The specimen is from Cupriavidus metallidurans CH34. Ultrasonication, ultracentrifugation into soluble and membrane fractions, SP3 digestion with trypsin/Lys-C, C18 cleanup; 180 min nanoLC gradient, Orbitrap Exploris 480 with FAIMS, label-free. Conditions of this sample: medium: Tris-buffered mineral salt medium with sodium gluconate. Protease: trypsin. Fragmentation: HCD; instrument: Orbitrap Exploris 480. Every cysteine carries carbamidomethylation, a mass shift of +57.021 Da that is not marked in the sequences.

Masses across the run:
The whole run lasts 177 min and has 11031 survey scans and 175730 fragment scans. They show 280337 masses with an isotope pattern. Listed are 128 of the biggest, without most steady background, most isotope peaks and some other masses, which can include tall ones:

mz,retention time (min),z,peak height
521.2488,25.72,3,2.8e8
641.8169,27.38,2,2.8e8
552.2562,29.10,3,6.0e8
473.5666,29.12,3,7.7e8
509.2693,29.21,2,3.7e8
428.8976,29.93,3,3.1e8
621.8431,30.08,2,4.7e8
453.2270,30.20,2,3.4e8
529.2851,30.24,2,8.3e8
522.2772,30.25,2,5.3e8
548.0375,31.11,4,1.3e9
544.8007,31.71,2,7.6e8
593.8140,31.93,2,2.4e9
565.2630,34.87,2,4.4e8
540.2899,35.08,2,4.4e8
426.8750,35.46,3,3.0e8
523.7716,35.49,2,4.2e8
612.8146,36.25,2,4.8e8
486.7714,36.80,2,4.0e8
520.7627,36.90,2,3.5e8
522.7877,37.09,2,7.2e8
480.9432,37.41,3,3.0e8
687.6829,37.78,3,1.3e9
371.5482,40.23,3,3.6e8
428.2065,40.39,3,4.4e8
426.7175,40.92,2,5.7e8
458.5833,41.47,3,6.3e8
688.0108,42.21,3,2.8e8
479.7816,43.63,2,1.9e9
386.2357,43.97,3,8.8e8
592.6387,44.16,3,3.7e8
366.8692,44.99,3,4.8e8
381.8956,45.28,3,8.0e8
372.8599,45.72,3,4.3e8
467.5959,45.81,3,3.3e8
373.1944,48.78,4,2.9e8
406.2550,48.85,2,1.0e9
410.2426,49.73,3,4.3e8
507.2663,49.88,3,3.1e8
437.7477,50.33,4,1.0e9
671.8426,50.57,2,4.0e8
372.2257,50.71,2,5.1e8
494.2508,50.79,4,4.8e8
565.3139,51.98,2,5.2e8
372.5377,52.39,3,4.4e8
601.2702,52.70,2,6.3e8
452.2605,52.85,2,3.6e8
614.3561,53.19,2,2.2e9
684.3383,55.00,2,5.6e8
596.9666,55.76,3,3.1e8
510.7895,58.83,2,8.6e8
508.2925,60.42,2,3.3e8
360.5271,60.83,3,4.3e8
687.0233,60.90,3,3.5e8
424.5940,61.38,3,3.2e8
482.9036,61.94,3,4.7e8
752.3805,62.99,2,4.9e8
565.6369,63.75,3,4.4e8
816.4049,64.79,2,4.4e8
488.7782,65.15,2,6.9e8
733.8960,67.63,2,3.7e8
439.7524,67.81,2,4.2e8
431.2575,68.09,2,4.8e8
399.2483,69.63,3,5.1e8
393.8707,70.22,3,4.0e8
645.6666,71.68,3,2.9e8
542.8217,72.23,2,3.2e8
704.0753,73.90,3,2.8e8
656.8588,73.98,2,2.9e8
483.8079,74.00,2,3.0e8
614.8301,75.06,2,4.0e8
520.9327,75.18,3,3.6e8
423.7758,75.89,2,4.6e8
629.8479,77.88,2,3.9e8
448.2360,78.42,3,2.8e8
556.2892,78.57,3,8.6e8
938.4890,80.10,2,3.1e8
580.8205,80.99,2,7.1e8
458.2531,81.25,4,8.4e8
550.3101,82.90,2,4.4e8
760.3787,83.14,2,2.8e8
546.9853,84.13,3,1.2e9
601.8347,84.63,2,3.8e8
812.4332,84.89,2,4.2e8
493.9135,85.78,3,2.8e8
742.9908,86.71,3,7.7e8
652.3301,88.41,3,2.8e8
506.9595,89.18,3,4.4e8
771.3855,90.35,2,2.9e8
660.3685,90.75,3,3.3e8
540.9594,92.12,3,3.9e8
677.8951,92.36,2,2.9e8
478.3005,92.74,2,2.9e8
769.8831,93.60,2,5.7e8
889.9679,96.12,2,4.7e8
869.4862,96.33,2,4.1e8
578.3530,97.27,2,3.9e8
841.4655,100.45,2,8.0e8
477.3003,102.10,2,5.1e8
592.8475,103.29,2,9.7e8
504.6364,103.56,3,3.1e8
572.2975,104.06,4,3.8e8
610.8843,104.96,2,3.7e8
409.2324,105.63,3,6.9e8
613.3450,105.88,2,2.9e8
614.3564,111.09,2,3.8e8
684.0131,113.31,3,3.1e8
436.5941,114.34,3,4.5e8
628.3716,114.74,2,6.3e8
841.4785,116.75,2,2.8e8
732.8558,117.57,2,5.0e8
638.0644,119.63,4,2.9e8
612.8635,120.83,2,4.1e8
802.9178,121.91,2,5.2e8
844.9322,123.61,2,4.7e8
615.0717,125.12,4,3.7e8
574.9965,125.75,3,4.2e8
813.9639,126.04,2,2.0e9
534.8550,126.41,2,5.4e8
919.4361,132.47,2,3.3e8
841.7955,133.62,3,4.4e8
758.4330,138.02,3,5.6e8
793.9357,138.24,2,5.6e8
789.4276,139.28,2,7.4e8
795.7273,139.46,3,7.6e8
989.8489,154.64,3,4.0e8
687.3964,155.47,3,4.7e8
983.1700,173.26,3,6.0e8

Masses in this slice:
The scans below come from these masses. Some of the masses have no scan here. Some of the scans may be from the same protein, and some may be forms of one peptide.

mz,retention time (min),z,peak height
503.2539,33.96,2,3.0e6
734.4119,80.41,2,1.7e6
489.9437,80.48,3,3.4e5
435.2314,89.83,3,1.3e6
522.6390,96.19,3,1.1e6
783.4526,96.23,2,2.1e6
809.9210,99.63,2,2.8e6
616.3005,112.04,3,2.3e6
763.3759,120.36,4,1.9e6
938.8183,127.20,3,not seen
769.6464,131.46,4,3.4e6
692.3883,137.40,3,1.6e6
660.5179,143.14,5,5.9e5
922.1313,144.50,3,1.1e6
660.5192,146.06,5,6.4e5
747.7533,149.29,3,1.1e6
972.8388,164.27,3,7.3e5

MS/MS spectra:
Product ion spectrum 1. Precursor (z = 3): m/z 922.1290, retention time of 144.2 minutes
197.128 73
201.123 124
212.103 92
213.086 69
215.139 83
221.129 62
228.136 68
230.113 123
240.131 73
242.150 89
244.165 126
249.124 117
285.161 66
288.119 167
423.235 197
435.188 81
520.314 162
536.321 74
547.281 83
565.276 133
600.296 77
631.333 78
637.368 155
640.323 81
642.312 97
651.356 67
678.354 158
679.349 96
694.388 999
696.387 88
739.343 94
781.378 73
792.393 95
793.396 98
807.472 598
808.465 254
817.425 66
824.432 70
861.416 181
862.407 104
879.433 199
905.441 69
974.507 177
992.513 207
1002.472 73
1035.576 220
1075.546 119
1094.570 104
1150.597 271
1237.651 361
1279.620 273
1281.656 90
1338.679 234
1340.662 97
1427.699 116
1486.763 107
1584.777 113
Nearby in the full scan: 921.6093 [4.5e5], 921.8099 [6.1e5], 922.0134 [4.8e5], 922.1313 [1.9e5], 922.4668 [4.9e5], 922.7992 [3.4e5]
Matches:
- LAQDHLNSITGEFTSDDLLGTIFTR: very strong, 99%
Protein: tRNA modification GTPase MnmE (mnmE, Q1LH94)
Peak identities:
| m/z | ion |
|---|---|
| 197.13 | internal IT-H2O |
| 201.12 | internal SI |
| 215.14 | internal IT |
| 221.13 | internal FT-CO |
| 228.14 | internal LN |
| 249.12 | internal FT |
| 288.12 | internal TGE |
| 423.24 | y3 |
| 435.19 | internal TGEF |
| 536.32 | y4 |
| 547.28 | b10²⁺ |
| 565.28 | b5 |
| 637.37 | y5 |
| 640.32 | b12²⁺ |
| 678.35 | b6 |
| 694.39 | y6 |
| 792.39 | b7 |
| 793.40 | b7 M+1 |
| 807.47 | y7 |
| 861.42 | b8-H2O |
| 862.41 | b8-NH3 |
| 879.43 | b8 |
| 974.51 | b9-H2O |
| 992.51 | b9 |
| 1035.58 | y9 |
| 1075.55 | b10-H2O |
| 1150.60 | b11 |
| 1237.65 | y11 |
| 1279.62 | b12 |
| 1338.68 | y12 |

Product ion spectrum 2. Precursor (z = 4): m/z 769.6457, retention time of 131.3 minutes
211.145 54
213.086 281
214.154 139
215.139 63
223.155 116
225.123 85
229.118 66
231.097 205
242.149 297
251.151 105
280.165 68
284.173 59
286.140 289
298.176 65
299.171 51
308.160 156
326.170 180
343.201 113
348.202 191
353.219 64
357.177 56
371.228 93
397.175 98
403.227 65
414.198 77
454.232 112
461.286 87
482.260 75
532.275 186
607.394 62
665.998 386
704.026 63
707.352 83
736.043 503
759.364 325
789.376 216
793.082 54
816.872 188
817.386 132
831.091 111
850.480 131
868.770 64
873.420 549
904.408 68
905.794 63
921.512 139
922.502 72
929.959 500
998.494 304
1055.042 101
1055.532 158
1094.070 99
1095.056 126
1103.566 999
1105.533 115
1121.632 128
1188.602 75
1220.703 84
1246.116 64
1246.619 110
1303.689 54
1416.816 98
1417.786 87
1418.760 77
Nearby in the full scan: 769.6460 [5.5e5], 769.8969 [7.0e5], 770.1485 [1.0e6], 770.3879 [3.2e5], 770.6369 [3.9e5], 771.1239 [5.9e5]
Matches:
- ETIQIDGIPLHIIDTAGLRDDAADEVER: very strong, 99%
Protein: tRNA modification GTPase MnmE (mnmE, Q1LH94)
Peak identities:
| m/z | ion |
|---|---|
| 211.15 | internal IP |
| 213.09 | b2-H2O |
| 214.15 | internal IQ-CO |
| 215.14 | internal TI |
| 223.16 | internal LH-CO |
| 229.12 | internal ID |
| 231.10 | b2 |
| 242.15 | internal IQ |
| 251.15 | internal LH |
| 286.14 | internal IDG |
| 326.17 | b3-H2O |
| 343.20 | internal TIQ |
| 348.20 | internal PLH |
| 357.18 | internal QID |
| 403.23 | y3 |
| 414.20 | internal QIDG |
| 454.23 | b4-H2O |
| 461.29 | internal IPLH |
| 532.28 | y4 |
| 666.00 | y18³⁺ |
| 736.04 | y20³⁺ |
| 759.36 | y14²⁺ |
| 789.38 | y7 |
| 816.87 | y15²⁺ |
| 831.09 | y23³⁺ |
| 868.77 | y24³⁺ |
| 873.42 | y16²⁺ |
| 904.41 | y8 |
| 929.96 | y17²⁺ |
| 998.49 | y18²⁺ |
| 1055.04 | y19²⁺ |
| 1095.06 | y20-NH3²⁺ |
| 1103.57 | y20²⁺ |
| 1188.60 | y22²⁺ |
| 1246.12 | y23²⁺ |
| 1246.62 | y23²⁺ M+1 |
Probable second peptide in the scan: LSVQECLEAVDECGAPVVSIAGGEPLLHK/4 at m/z 770.14, with y2 284.17, y5 607.39, y8 850.48, y9 921.51, y11 1121.63, y12 1220.70, y14 1416.82

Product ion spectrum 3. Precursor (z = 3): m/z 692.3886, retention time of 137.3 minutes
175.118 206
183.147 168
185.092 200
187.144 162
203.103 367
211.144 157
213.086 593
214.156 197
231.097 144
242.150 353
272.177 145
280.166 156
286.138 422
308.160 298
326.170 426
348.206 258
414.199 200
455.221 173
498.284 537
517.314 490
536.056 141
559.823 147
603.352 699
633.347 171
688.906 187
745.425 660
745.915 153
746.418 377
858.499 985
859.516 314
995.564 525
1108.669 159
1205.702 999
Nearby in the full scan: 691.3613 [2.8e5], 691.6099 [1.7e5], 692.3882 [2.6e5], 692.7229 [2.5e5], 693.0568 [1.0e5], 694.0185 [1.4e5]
Against scan 2, the neutral mass is about 1000.41 Da lighter. Shared peaks include scan 2's b2. Shifted by that mass, divided by the ion's charge: that scan's y18²⁺ to 498.28 (y9²⁺ here), y20²⁺ to 603.35 (y11²⁺ here), y23²⁺ to 745.92 (y14²⁺ here).
Matches:
- ETIQIDGIPLHIIDTAGLR: very strong, 99%
Protein: tRNA modification GTPase MnmE (mnmE, Q1LH94)
Peak identities:
| m/z | ion |
|---|---|
| 175.12 | y1 |
| 183.15 | internal IP-CO |
| 203.10 | a2 |
| 211.14 | internal IP |
| 213.09 | b2-H2O |
| 214.16 | internal IQ-CO |
| 231.10 | b2 |
| 242.15 | internal IQ |
| 286.14 | internal IDG |
| 308.16 | y6-NH3²⁺ |
| 326.17 | b3-H2O |
| 414.20 | internal QIDG |
| 455.22 | b4-NH3 |
| 498.28 | y9²⁺ |
| 517.31 | y5 |
| 603.35 | y11²⁺ |
| 745.43 | y7 |
| 745.92 | y14²⁺ |
| 858.50 | y8 |
| 995.56 | y9 |
| 1108.67 | y10 |
| 1205.70 | y11 |

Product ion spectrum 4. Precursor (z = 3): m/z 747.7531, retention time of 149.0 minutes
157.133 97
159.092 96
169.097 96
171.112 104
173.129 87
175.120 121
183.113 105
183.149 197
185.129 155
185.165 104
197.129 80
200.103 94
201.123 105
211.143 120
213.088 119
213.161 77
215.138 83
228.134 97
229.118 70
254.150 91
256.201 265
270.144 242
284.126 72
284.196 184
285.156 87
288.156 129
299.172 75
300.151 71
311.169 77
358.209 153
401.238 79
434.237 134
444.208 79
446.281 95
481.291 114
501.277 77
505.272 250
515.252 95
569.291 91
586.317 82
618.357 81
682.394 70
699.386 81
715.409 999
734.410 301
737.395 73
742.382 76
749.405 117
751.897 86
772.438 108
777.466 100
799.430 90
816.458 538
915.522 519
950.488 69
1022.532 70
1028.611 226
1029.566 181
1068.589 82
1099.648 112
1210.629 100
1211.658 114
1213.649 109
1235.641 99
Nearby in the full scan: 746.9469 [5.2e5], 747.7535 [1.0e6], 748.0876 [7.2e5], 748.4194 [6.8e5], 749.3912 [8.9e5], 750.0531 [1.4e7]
Matches:
- SSLLNALAGSDLAIVTPIAGTTR: very strong, 99%
Protein: tRNA modification GTPase MnmE (mnmE, Q1LH94)
Peak identities:
| m/z | ion |
|---|---|
| 157.13 | internal AL-CO |
| 173.13 | internal SL-CO |
| 175.12 | y1 |
| 183.11 | internal SL-H2O |
| 183.15 | internal PI-CO |
| 185.13 | internal AL |
| 185.17 | internal IV-CO |
| 201.12 | internal SL |
| 211.14 | internal PI |
| 213.16 | internal IV |
| 228.13 | internal LN |
| 229.12 | internal DL |
| 270.14 | b3-H2O |
| 284.20 | internal AIV |
| 288.16 | b3 |
| 299.17 | internal LNA |
| 358.21 | y7²⁺ |
| 401.24 | b4 |
| 434.24 | y4 |
| 505.27 | y5 |
| 569.29 | b6-NH3 |
| 586.32 | b6 |
| 618.36 | y6 |
| 699.39 | y14-NH3²⁺ |
| 715.41 | y7 |
| 799.43 | y8-NH3 |
| 816.46 | y8 |
| 915.52 | y9 |
| 1028.61 | y10 |
| 1099.65 | y11 |
| 1213.65 | b13 |

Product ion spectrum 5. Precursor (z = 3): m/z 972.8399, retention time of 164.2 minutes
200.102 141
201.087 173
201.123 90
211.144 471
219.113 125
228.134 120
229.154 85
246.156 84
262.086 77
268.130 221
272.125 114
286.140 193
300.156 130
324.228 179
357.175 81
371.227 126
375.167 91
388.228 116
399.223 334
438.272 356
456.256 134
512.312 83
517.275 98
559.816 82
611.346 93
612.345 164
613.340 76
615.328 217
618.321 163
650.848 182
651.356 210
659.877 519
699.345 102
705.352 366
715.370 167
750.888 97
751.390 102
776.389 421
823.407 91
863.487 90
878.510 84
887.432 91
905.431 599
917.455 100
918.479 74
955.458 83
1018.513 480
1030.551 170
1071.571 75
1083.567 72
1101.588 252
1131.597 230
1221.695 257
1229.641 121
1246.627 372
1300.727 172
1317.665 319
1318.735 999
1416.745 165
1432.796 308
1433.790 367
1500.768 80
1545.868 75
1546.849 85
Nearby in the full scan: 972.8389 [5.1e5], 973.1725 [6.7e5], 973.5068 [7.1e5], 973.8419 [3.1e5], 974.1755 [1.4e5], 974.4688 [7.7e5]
Matches:
- AFLNDKLDLAQAEAVADLIEASTEAAAR: very strong, 99%
Protein: tRNA modification GTPase MnmE (mnmE, Q1LH94)
Peak identities:
| m/z | ion |
|---|---|
| 200.10 | internal AQ |
| 201.09 | internal AE |
| 219.11 | b2 |
| 228.13 | internal LN |
| 246.16 | y2 |
| 272.13 | internal AEA |
| 286.14 | internal VAD |
| 300.16 | internal DLA |
| 357.18 | internal AVAD |
| 388.23 | y4 |
| 399.22 | internal VADL |
| 517.28 | y5 |
| 615.33 | b11²⁺ |
| 618.32 | y6 |
| 650.85 | b12²⁺ |
| 651.36 | b12²⁺ M+1 |
| 705.35 | y7 |
| 715.37 | b13²⁺ |
| 750.89 | b14²⁺ |
| 751.39 | b14²⁺ M+1 |
| 776.39 | y8 |
| 905.43 | y9 |
| 1018.51 | y10 |
| 1030.55 | b9 |
| 1101.59 | b10 |
| 1131.60 | y11 |
| 1229.64 | b11 |
| 1246.63 | y12 |
| 1317.67 | y13 |
| 1500.77 | b14 |

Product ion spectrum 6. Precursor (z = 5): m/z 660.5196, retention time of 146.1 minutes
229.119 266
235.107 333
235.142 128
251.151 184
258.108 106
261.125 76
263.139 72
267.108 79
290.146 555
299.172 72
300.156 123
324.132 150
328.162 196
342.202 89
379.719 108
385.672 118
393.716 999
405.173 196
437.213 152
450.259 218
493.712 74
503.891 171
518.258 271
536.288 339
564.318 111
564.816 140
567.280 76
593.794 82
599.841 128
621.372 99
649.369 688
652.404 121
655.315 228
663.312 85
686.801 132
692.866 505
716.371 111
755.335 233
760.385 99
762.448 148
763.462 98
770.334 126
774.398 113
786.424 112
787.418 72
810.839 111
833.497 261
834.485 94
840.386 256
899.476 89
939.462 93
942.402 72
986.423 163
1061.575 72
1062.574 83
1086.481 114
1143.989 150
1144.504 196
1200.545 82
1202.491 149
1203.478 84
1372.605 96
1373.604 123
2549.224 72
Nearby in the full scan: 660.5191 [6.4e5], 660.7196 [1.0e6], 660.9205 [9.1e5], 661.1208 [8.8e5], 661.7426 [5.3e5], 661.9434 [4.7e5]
Matches:
- HADIVLHLIDAADYIEHGISETDDHIDDR: very strong, 99%
Protein: tRNA modification GTPase MnmE (mnmE, Q1LH94)
Peak identities:
| m/z | ion |
|---|---|
| 229.12 | internal DI |
| 251.15 | internal LH |
| 258.11 | internal DAA |
| 267.11 | internal EH |
| 290.15 | y2 |
| 300.16 | internal ADI |
| 324.13 | b3 |
| 328.16 | y5²⁺ |
| 342.20 | internal LID |
| 385.67 | y6²⁺ |
| 393.72 | b7²⁺ |
| 405.17 | y3 |
| 437.21 | b4 |
| 450.26 | b8²⁺ |
| 493.71 | y8²⁺ |
| 503.89 | y13³⁺ |
| 518.26 | y4 |
| 536.29 | b5 |
| 564.32 | b10²⁺ |
| 564.82 | b10²⁺ M+1 |
| 599.84 | b11²⁺ |
| 621.37 | a6 |
| 649.37 | b6 |
| 655.32 | y5 |
| 686.80 | y12²⁺ |
| 692.87 | b13²⁺ |
| 755.34 | y13²⁺ |
| 770.33 | y6 |
| 774.40 | b14²⁺ |
| 786.42 | b7 |
| 810.84 | y14-H2O²⁺ |
| 986.42 | y8 |
| 1086.48 | y19²⁺ |
| 1143.99 | y20²⁺ |
| 1200.55 | y21²⁺ |
| 1202.49 | y10 |
| 1372.61 | y12 |
| 1373.60 | y12 M+1 |

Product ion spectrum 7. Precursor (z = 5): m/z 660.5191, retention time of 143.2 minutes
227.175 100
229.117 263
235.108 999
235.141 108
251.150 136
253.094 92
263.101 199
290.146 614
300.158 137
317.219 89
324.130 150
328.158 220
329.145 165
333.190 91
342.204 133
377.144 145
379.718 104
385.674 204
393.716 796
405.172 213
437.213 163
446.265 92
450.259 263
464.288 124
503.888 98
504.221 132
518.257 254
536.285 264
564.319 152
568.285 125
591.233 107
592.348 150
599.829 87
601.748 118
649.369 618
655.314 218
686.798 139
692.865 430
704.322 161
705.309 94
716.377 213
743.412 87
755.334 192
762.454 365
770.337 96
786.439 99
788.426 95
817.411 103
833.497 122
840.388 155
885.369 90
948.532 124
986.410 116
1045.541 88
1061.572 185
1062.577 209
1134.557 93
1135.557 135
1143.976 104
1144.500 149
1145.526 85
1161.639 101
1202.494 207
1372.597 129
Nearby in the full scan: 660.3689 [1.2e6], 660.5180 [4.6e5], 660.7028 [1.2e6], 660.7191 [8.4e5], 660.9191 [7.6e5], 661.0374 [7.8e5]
The same precursor as scan 6, but 3 min earlier. The peaks in common include that scan's y6²⁺, y8, y10, y12, y12²⁺, y13²⁺, y13³⁺ and y20²⁺.
Matches:
- HADIVLHLIDAADYIEHGISETDDHIDDR: very strong, 99%
Protein: tRNA modification GTPase MnmE (mnmE, Q1LH94)
Peak identities:
| m/z | ion |
|---|---|
| 227.18 | internal LI |
| 229.12 | internal DI |
| 251.15 | internal LH |
| 253.09 | internal DH |
| 290.15 | y2 |
| 300.16 | internal ADI |
| 324.13 | b3 |
| 328.16 | y5²⁺ |
| 342.20 | internal LID |
| 385.67 | y6²⁺ |
| 393.72 | b7²⁺ |
| 405.17 | y3 |
| 437.21 | b4 |
| 450.26 | b8²⁺ |
| 503.89 | y13³⁺ |
| 504.22 | y13³⁺ M+1 |
| 518.26 | y4 |
| 536.29 | b5 |
| 564.32 | b10²⁺ |
| 599.83 | b11²⁺ |
| 601.75 | y10²⁺ |
| 649.37 | b6 |
| 655.31 | y5 |
| 686.80 | y12²⁺ |
| 692.87 | b13²⁺ |
| 755.33 | y13²⁺ |
| 770.34 | y6 |
| 885.37 | y7 |
| 986.41 | y8 |
| 1143.98 | y20²⁺ |
| 1202.49 | y10 |
| 1372.60 | y12 |
Probable second peptide in the scan: DFGGVDILVNNAGIQFVAK/3 at m/z 659.69, with b2 263.10, y3 317.22, b4 377.14, y4 464.29, y5 592.35, b7 704.32, y7 762.45, b8 817.41, y10 1061.57

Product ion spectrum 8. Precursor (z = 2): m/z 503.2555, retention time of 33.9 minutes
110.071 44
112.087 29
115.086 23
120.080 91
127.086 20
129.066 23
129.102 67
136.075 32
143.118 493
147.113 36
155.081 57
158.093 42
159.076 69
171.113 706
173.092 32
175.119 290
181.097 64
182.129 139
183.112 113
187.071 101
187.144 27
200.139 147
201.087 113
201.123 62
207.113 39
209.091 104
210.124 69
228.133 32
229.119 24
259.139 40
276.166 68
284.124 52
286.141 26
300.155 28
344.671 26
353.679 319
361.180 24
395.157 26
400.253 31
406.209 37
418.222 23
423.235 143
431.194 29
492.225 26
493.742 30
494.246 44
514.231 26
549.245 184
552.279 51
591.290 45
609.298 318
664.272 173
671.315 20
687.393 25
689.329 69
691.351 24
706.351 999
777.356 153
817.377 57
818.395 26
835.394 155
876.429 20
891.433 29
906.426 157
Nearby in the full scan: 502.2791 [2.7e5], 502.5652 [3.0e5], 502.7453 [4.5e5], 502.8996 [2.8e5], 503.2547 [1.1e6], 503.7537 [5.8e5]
Matches:
- VAEPGEFTR: very strong, 99%
Protein: tRNA modification GTPase MnmE (mnmE, Q1LH94)
Peak identities:
| m/z | ion |
|---|---|
| 112.09 | R-NH3 immonium |
| 120.08 | F immonium |
| 127.09 | internal PG-CO |
| 143.12 | a2 |
| 155.08 | internal PG |
| 158.09 | y1-NH3 |
| 159.08 | internal GE-CO |
| 171.11 | b2 |
| 173.09 | internal AE-CO |
| 175.12 | y1 |
| 187.07 | internal GE |
| 201.09 | internal AE |
| 259.14 | y2-NH3 |
| 276.17 | y2 |
| 284.12 | internal EPG |
| 300.16 | b3 |
| 344.67 | y6-H2O²⁺ |
| 353.68 | y6²⁺ |
| 406.21 | y3-NH3 |
| 423.24 | y3 |
| 431.19 | internal PGEF |
| 494.25 | prec-H2O²⁺ |
| 552.28 | y4 |
| 591.29 | y5-H2O |
| 609.30 | y5 |
| 689.33 | y6-NH3 |
| 706.35 | y6 |
| 817.38 | y7-H2O |
| 835.39 | y7 |
| 906.43 | y8 |

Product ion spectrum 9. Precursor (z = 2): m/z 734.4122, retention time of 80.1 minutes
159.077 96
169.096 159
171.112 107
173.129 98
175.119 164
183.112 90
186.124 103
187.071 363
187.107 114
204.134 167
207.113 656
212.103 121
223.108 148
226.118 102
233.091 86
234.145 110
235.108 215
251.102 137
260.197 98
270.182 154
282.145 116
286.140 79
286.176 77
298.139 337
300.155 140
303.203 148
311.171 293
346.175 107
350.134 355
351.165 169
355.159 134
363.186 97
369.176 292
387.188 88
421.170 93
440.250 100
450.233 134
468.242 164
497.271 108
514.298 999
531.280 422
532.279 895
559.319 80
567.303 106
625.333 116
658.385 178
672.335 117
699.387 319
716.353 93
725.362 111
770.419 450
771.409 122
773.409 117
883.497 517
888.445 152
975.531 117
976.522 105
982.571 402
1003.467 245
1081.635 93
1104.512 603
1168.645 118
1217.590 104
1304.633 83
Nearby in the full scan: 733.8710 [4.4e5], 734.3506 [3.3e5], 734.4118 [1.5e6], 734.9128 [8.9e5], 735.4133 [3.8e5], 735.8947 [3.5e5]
Matches:
- EGLSVVLAGQPNVGK: very strong, 99%
Protein: tRNA modification GTPase MnmE (mnmE, Q1LH94)
Peak identities:
| m/z | ion |
|---|---|
| 159.08 | a2 |
| 186.12 | y2-H2O |
| 187.07 | b2 |
| 187.11 | y2-NH3 |
| 204.13 | y2 |
| 282.15 | b3-H2O |
| 286.18 | y3-NH3 |
| 300.16 | b3 |
| 303.20 | y3 |
| 311.17 | internal PNV |
| 369.18 | b4-H2O |
| 387.19 | b4 |
| 468.24 | b5-H2O |
| 497.27 | y5-NH3 |
| 514.30 | y5 |
| 625.33 | y6-NH3 |
| 699.39 | y7 |
| 770.42 | y8 |
| 883.50 | y9 |
| 982.57 | y10 |
| 1081.64 | y11 |
Probable second peptide in the scan: YSITDDDVAELAR/2 at m/z 734.35, with y1 175.12, b2 251.10, y5 559.32, y6 658.39, y8 888.45, y9 1003.47, y10 1104.51, y12 1304.63

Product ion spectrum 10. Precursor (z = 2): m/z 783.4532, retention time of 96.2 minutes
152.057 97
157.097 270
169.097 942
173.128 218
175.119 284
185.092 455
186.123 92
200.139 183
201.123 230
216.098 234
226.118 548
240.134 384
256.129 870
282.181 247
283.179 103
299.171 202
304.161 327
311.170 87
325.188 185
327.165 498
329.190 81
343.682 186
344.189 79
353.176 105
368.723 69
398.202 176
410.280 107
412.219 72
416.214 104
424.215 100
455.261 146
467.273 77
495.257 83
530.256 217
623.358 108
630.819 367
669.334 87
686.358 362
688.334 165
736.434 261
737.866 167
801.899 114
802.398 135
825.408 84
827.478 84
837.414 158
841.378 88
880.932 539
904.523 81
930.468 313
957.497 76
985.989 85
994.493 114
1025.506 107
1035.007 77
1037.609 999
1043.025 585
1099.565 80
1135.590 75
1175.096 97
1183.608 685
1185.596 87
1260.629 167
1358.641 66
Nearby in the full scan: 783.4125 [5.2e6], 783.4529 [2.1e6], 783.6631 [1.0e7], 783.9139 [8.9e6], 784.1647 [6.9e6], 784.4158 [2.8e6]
Matches:
- TVSQIPIAAIATAPGR: strong, 90%
Protein: tRNA modification GTPase MnmE (mnmE, Q1LH94)
Peak identities:
| m/z | ion |
|---|---|
| 173.13 | a2 |
| 175.12 | y1 |
| 201.12 | b2 |
| 329.19 | y3 |
| 398.20 | b4-H2O |
| 416.21 | b4 |
| 827.48 | y9 |
| 1037.61 | y11 |

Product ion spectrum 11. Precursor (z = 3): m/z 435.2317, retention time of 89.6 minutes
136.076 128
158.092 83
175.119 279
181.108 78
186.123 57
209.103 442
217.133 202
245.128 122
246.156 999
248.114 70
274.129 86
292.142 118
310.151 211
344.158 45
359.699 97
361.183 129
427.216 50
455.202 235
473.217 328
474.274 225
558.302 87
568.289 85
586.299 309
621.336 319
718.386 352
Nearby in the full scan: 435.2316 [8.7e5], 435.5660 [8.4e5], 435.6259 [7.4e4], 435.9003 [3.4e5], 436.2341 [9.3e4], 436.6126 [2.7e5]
Matches:
- HATYLPFLDAR: very strong, 99%
Protein: tRNA modification GTPase MnmE (mnmE, Q1LH94)
Peak identities:
| m/z | ion |
|---|---|
| 136.08 | Y immonium |
| 158.09 | y1-NH3 |
| 175.12 | y1 |
| 181.11 | a2 |
| 209.10 | b2 |
| 217.13 | internal PF-CO |
| 245.13 | internal PF |
| 246.16 | y2 |
| 292.14 | b3-H2O |
| 310.15 | b3 |
| 344.16 | y3-NH3 |
| 359.70 | y6²⁺ |
| 361.18 | y3 |
| 455.20 | b4-H2O |
| 473.22 | b4 |
| 558.30 | a5 |
| 568.29 | b5-H2O |
| 586.30 | b5 |
| 621.34 | y5 |
| 718.39 | y6 |

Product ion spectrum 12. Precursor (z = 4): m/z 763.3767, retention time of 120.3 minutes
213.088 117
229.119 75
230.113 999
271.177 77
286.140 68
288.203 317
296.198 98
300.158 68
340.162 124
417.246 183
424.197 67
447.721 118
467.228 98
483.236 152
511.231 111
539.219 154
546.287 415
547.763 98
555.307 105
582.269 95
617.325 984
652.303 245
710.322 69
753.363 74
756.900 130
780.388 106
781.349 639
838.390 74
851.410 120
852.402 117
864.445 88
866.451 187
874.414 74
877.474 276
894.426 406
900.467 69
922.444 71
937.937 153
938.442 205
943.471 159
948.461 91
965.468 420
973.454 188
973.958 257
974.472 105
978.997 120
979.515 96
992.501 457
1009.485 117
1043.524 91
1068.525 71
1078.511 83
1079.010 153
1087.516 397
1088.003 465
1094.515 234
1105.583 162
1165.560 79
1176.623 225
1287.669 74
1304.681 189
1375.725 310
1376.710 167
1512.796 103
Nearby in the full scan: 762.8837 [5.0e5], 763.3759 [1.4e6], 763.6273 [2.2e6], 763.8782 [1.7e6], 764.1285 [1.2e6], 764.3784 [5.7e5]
Matches:
- NAESHLELAEASASQHAQALDLFAEELR: very strong, 99%
Protein: tRNA modification GTPase MnmE (mnmE, Q1LH94)
Peak identities:
| m/z | ion |
|---|---|
| 229.12 | internal LD |
| 230.11 | internal ASA |
| 271.18 | y2-NH3 |
| 288.20 | y2 |
| 300.16 | y5-H2O²⁺ |
| 417.25 | y3 |
| 424.20 | internal ASQH |
| 447.72 | b8²⁺ |
| 467.23 | internal ESHL |
| 483.24 | b9²⁺ |
| 539.22 | b5 |
| 546.29 | y4 |
| 547.76 | b10²⁺ |
| 617.33 | y5 |
| 652.30 | b6 |
| 756.90 | y13²⁺ |
| 781.35 | b7 |
| 838.39 | b16²⁺ |
| 864.45 | y15²⁺ |
| 877.47 | y7 |
| 894.43 | b8 |
| 937.94 | b18²⁺ |
| 938.44 | b18²⁺ M+1 |
| 943.47 | y17²⁺ |
| 965.47 | b9 |
| 973.45 | b19²⁺ |
| 973.96 | b19²⁺ M+1 |
| 979.00 | y18²⁺ |
| 992.50 | y8 |
| 1043.52 | y19²⁺ |
| 1078.51 | b21-H2O²⁺ |
| 1079.01 | b21-NH3²⁺ |
| 1087.52 | b21²⁺ |
| 1094.52 | b10 |
| 1105.58 | y9 |
| 1165.56 | b11 |
| 1176.62 | y10 |
| 1287.67 | y11-NH3 |
| 1304.68 | y11 |
| 1375.73 | y12 |
| 1512.80 | y13 |

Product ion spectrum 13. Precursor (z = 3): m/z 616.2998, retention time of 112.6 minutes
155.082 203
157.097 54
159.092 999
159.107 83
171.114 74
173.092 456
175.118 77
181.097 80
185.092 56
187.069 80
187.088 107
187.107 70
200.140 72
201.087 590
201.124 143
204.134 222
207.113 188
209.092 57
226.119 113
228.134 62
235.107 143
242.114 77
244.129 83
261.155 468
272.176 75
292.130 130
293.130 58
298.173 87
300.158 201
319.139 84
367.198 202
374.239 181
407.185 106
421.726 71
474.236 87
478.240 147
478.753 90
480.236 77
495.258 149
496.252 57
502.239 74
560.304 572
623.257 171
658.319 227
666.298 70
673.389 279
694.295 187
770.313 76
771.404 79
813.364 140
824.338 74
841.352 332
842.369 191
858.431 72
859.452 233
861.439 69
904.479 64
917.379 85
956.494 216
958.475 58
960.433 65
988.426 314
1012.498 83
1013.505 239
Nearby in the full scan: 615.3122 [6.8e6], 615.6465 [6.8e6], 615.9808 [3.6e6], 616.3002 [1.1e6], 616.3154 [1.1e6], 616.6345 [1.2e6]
Matches:
- AGGANHDAFFWLGEINK: very strong, 99%
Protein: argininosuccinate lyase (argH, Q1LEA9)
Peak identities:
| m/z | ion |
|---|---|
| 159.09 | W immonium |
| 171.11 | internal LG |
| 187.07 | internal DA |
| 200.14 | internal IN-CO |
| 228.13 | internal IN |
| 244.13 | y2-NH3 |
| 261.16 | y2 |
| 300.16 | internal LGE |
| 374.24 | y3 |
| 421.73 | y7-NH3²⁺ |
| 495.26 | y8-NH3²⁺ |
| 560.30 | y5 |
| 623.26 | b7 |
| 666.30 | a8 |
| 673.39 | y6 |
| 694.30 | b8 |
| 813.36 | a9 |
| 824.34 | b9-NH3 |
| 841.35 | b9 |
| 842.37 | b16-NH3²⁺ |
| 859.45 | y7 |
| 960.43 | a10 |
| 988.43 | b10 |

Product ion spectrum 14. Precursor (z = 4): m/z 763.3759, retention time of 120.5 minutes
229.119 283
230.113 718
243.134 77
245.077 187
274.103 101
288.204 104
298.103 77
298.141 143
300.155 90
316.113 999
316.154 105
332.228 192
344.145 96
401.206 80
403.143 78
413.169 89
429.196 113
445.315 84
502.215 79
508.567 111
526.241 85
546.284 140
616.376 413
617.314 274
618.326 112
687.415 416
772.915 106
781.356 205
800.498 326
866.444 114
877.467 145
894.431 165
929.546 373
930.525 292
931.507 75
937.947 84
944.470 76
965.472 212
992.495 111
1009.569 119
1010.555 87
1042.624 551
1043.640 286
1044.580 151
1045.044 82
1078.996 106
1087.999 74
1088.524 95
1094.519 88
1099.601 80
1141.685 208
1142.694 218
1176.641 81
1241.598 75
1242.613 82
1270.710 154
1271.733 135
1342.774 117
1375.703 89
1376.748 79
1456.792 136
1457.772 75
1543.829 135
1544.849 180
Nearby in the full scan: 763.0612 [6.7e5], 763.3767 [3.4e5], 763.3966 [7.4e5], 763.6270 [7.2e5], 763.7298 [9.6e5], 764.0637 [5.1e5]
Same precursor as scan 12 and at about the same time. Recurring here: scan 12's b18²⁺, y2, y4, y5, y7, y8, y10 and y12.
Matches:
- NAESHLELAEASASQHAQALDLFAEELR: strong, 90%
Protein: tRNA modification GTPase MnmE (mnmE, Q1LH94)
Peak identities:
| m/z | ion |
|---|---|
| 288.20 | y2 |
| 298.10 | b3-NH3 |
| 546.28 | y4 |
| 617.31 | y5 |
| 781.36 | b7 |
| 877.47 | y7 |
| 894.43 | b8 |
| 937.95 | b18²⁺ |
| 965.47 | b9 |
| 992.50 | y8 |
| 1079.00 | b21-NH3²⁺ |
| 1094.52 | b10 |
| 1176.64 | y10 |
| 1375.70 | y12 |

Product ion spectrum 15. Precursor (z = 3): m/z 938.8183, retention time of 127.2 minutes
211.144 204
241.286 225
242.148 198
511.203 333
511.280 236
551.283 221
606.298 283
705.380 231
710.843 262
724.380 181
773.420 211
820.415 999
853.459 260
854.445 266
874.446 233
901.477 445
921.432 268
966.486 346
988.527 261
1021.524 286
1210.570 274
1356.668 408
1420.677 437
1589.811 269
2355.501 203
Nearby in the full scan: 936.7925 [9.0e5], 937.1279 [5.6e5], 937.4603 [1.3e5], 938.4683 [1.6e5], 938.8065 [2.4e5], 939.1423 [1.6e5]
Matches: not identified

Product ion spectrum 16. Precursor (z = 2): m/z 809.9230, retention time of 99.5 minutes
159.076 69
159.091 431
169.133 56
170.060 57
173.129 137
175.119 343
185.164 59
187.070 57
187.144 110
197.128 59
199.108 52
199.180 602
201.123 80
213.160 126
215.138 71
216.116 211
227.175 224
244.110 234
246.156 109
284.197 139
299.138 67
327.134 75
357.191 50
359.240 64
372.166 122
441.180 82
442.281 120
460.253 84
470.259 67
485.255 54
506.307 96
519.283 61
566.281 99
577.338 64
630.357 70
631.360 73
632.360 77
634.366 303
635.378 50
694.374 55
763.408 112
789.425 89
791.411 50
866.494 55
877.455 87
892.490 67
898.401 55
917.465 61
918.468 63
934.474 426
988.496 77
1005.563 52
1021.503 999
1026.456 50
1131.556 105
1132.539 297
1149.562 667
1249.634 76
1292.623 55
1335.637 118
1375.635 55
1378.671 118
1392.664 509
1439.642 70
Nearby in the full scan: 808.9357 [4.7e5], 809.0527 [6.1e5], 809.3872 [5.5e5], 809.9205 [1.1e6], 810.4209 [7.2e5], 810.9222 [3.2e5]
Matches:
- LIGWQSGNEGAFLAR: very strong, 99%
Protein: tRNA modification GTPase MnmE (mnmE, Q1LH94)
Peak identities:
| m/z | ion |
|---|---|
| 159.08 | internal EG-CO |
| 159.09 | W immonium |
| 175.12 | y1 |
| 187.07 | internal EG |
| 199.18 | a2 |
| 227.18 | b2 |
| 244.11 | internal GW |
| 246.16 | y2 |
| 284.20 | b3 |
| 357.19 | internal IGW |
| 359.24 | y3 |
| 372.17 | internal GWQ |
| 506.31 | y4 |
| 566.28 | y11-H2O²⁺ |
| 634.37 | y6 |
| 763.41 | y7 |
| 877.46 | y8 |
| 934.47 | y9 |
| 1021.50 | y10 |
| 1131.56 | y11-H2O |
| 1132.54 | y11-NH3 |
| 1149.56 | y11 |
| 1335.64 | y12 |
| 1375.64 | y13-NH3 |
| 1392.66 | y13 |

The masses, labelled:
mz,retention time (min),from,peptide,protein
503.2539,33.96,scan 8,VAEPGEFTR,mnmE
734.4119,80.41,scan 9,EGLSVVLAGQPNVGK,mnmE
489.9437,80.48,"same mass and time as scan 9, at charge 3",EGLSVVLAGQPNVGK,mnmE
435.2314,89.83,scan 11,HATYLPFLDAR,mnmE
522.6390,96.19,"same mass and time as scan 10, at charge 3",TVSQIPIAAIATAPGR,mnmE
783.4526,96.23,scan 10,TVSQIPIAAIATAPGR,mnmE
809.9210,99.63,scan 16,LIGWQSGNEGAFLAR,mnmE
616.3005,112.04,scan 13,AGGANHDAFFWLGEINK,argH
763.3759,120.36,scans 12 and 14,NAESHLELAEASASQHAQALDLFAEELR,mnmE
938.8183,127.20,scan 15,unknown,-
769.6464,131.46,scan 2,ETIQIDGIPLHIIDTAGLRDDAADEVER,mnmE
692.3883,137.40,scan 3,ETIQIDGIPLHIIDTAGLR,mnmE
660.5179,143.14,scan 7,HADIVLHLIDAADYIEHGISETDDHIDDR,mnmE
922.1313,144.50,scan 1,LAQDHLNSITGEFTSDDLLGTIFTR,mnmE
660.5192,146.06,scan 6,HADIVLHLIDAADYIEHGISETDDHIDDR,mnmE
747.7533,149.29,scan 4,SSLLNALAGSDLAIVTPIAGTTR,mnmE
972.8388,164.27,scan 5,AFLNDKLDLAQAEAVADLIEASTEAAAR,mnmE

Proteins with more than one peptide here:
- Scans 1, 2, 3, 4, 5, 6, 7, 8, 9, 10, 11, 12, 14 and 16: 12 peptides of tRNA modification GTPase MnmE (mnmE, Q1LH94). These scans cover residues 2-17, 46-56, 109-117, 119-146, 219-256, 261-288, 300-328, 395-409 and 418-470 of its 475 residues.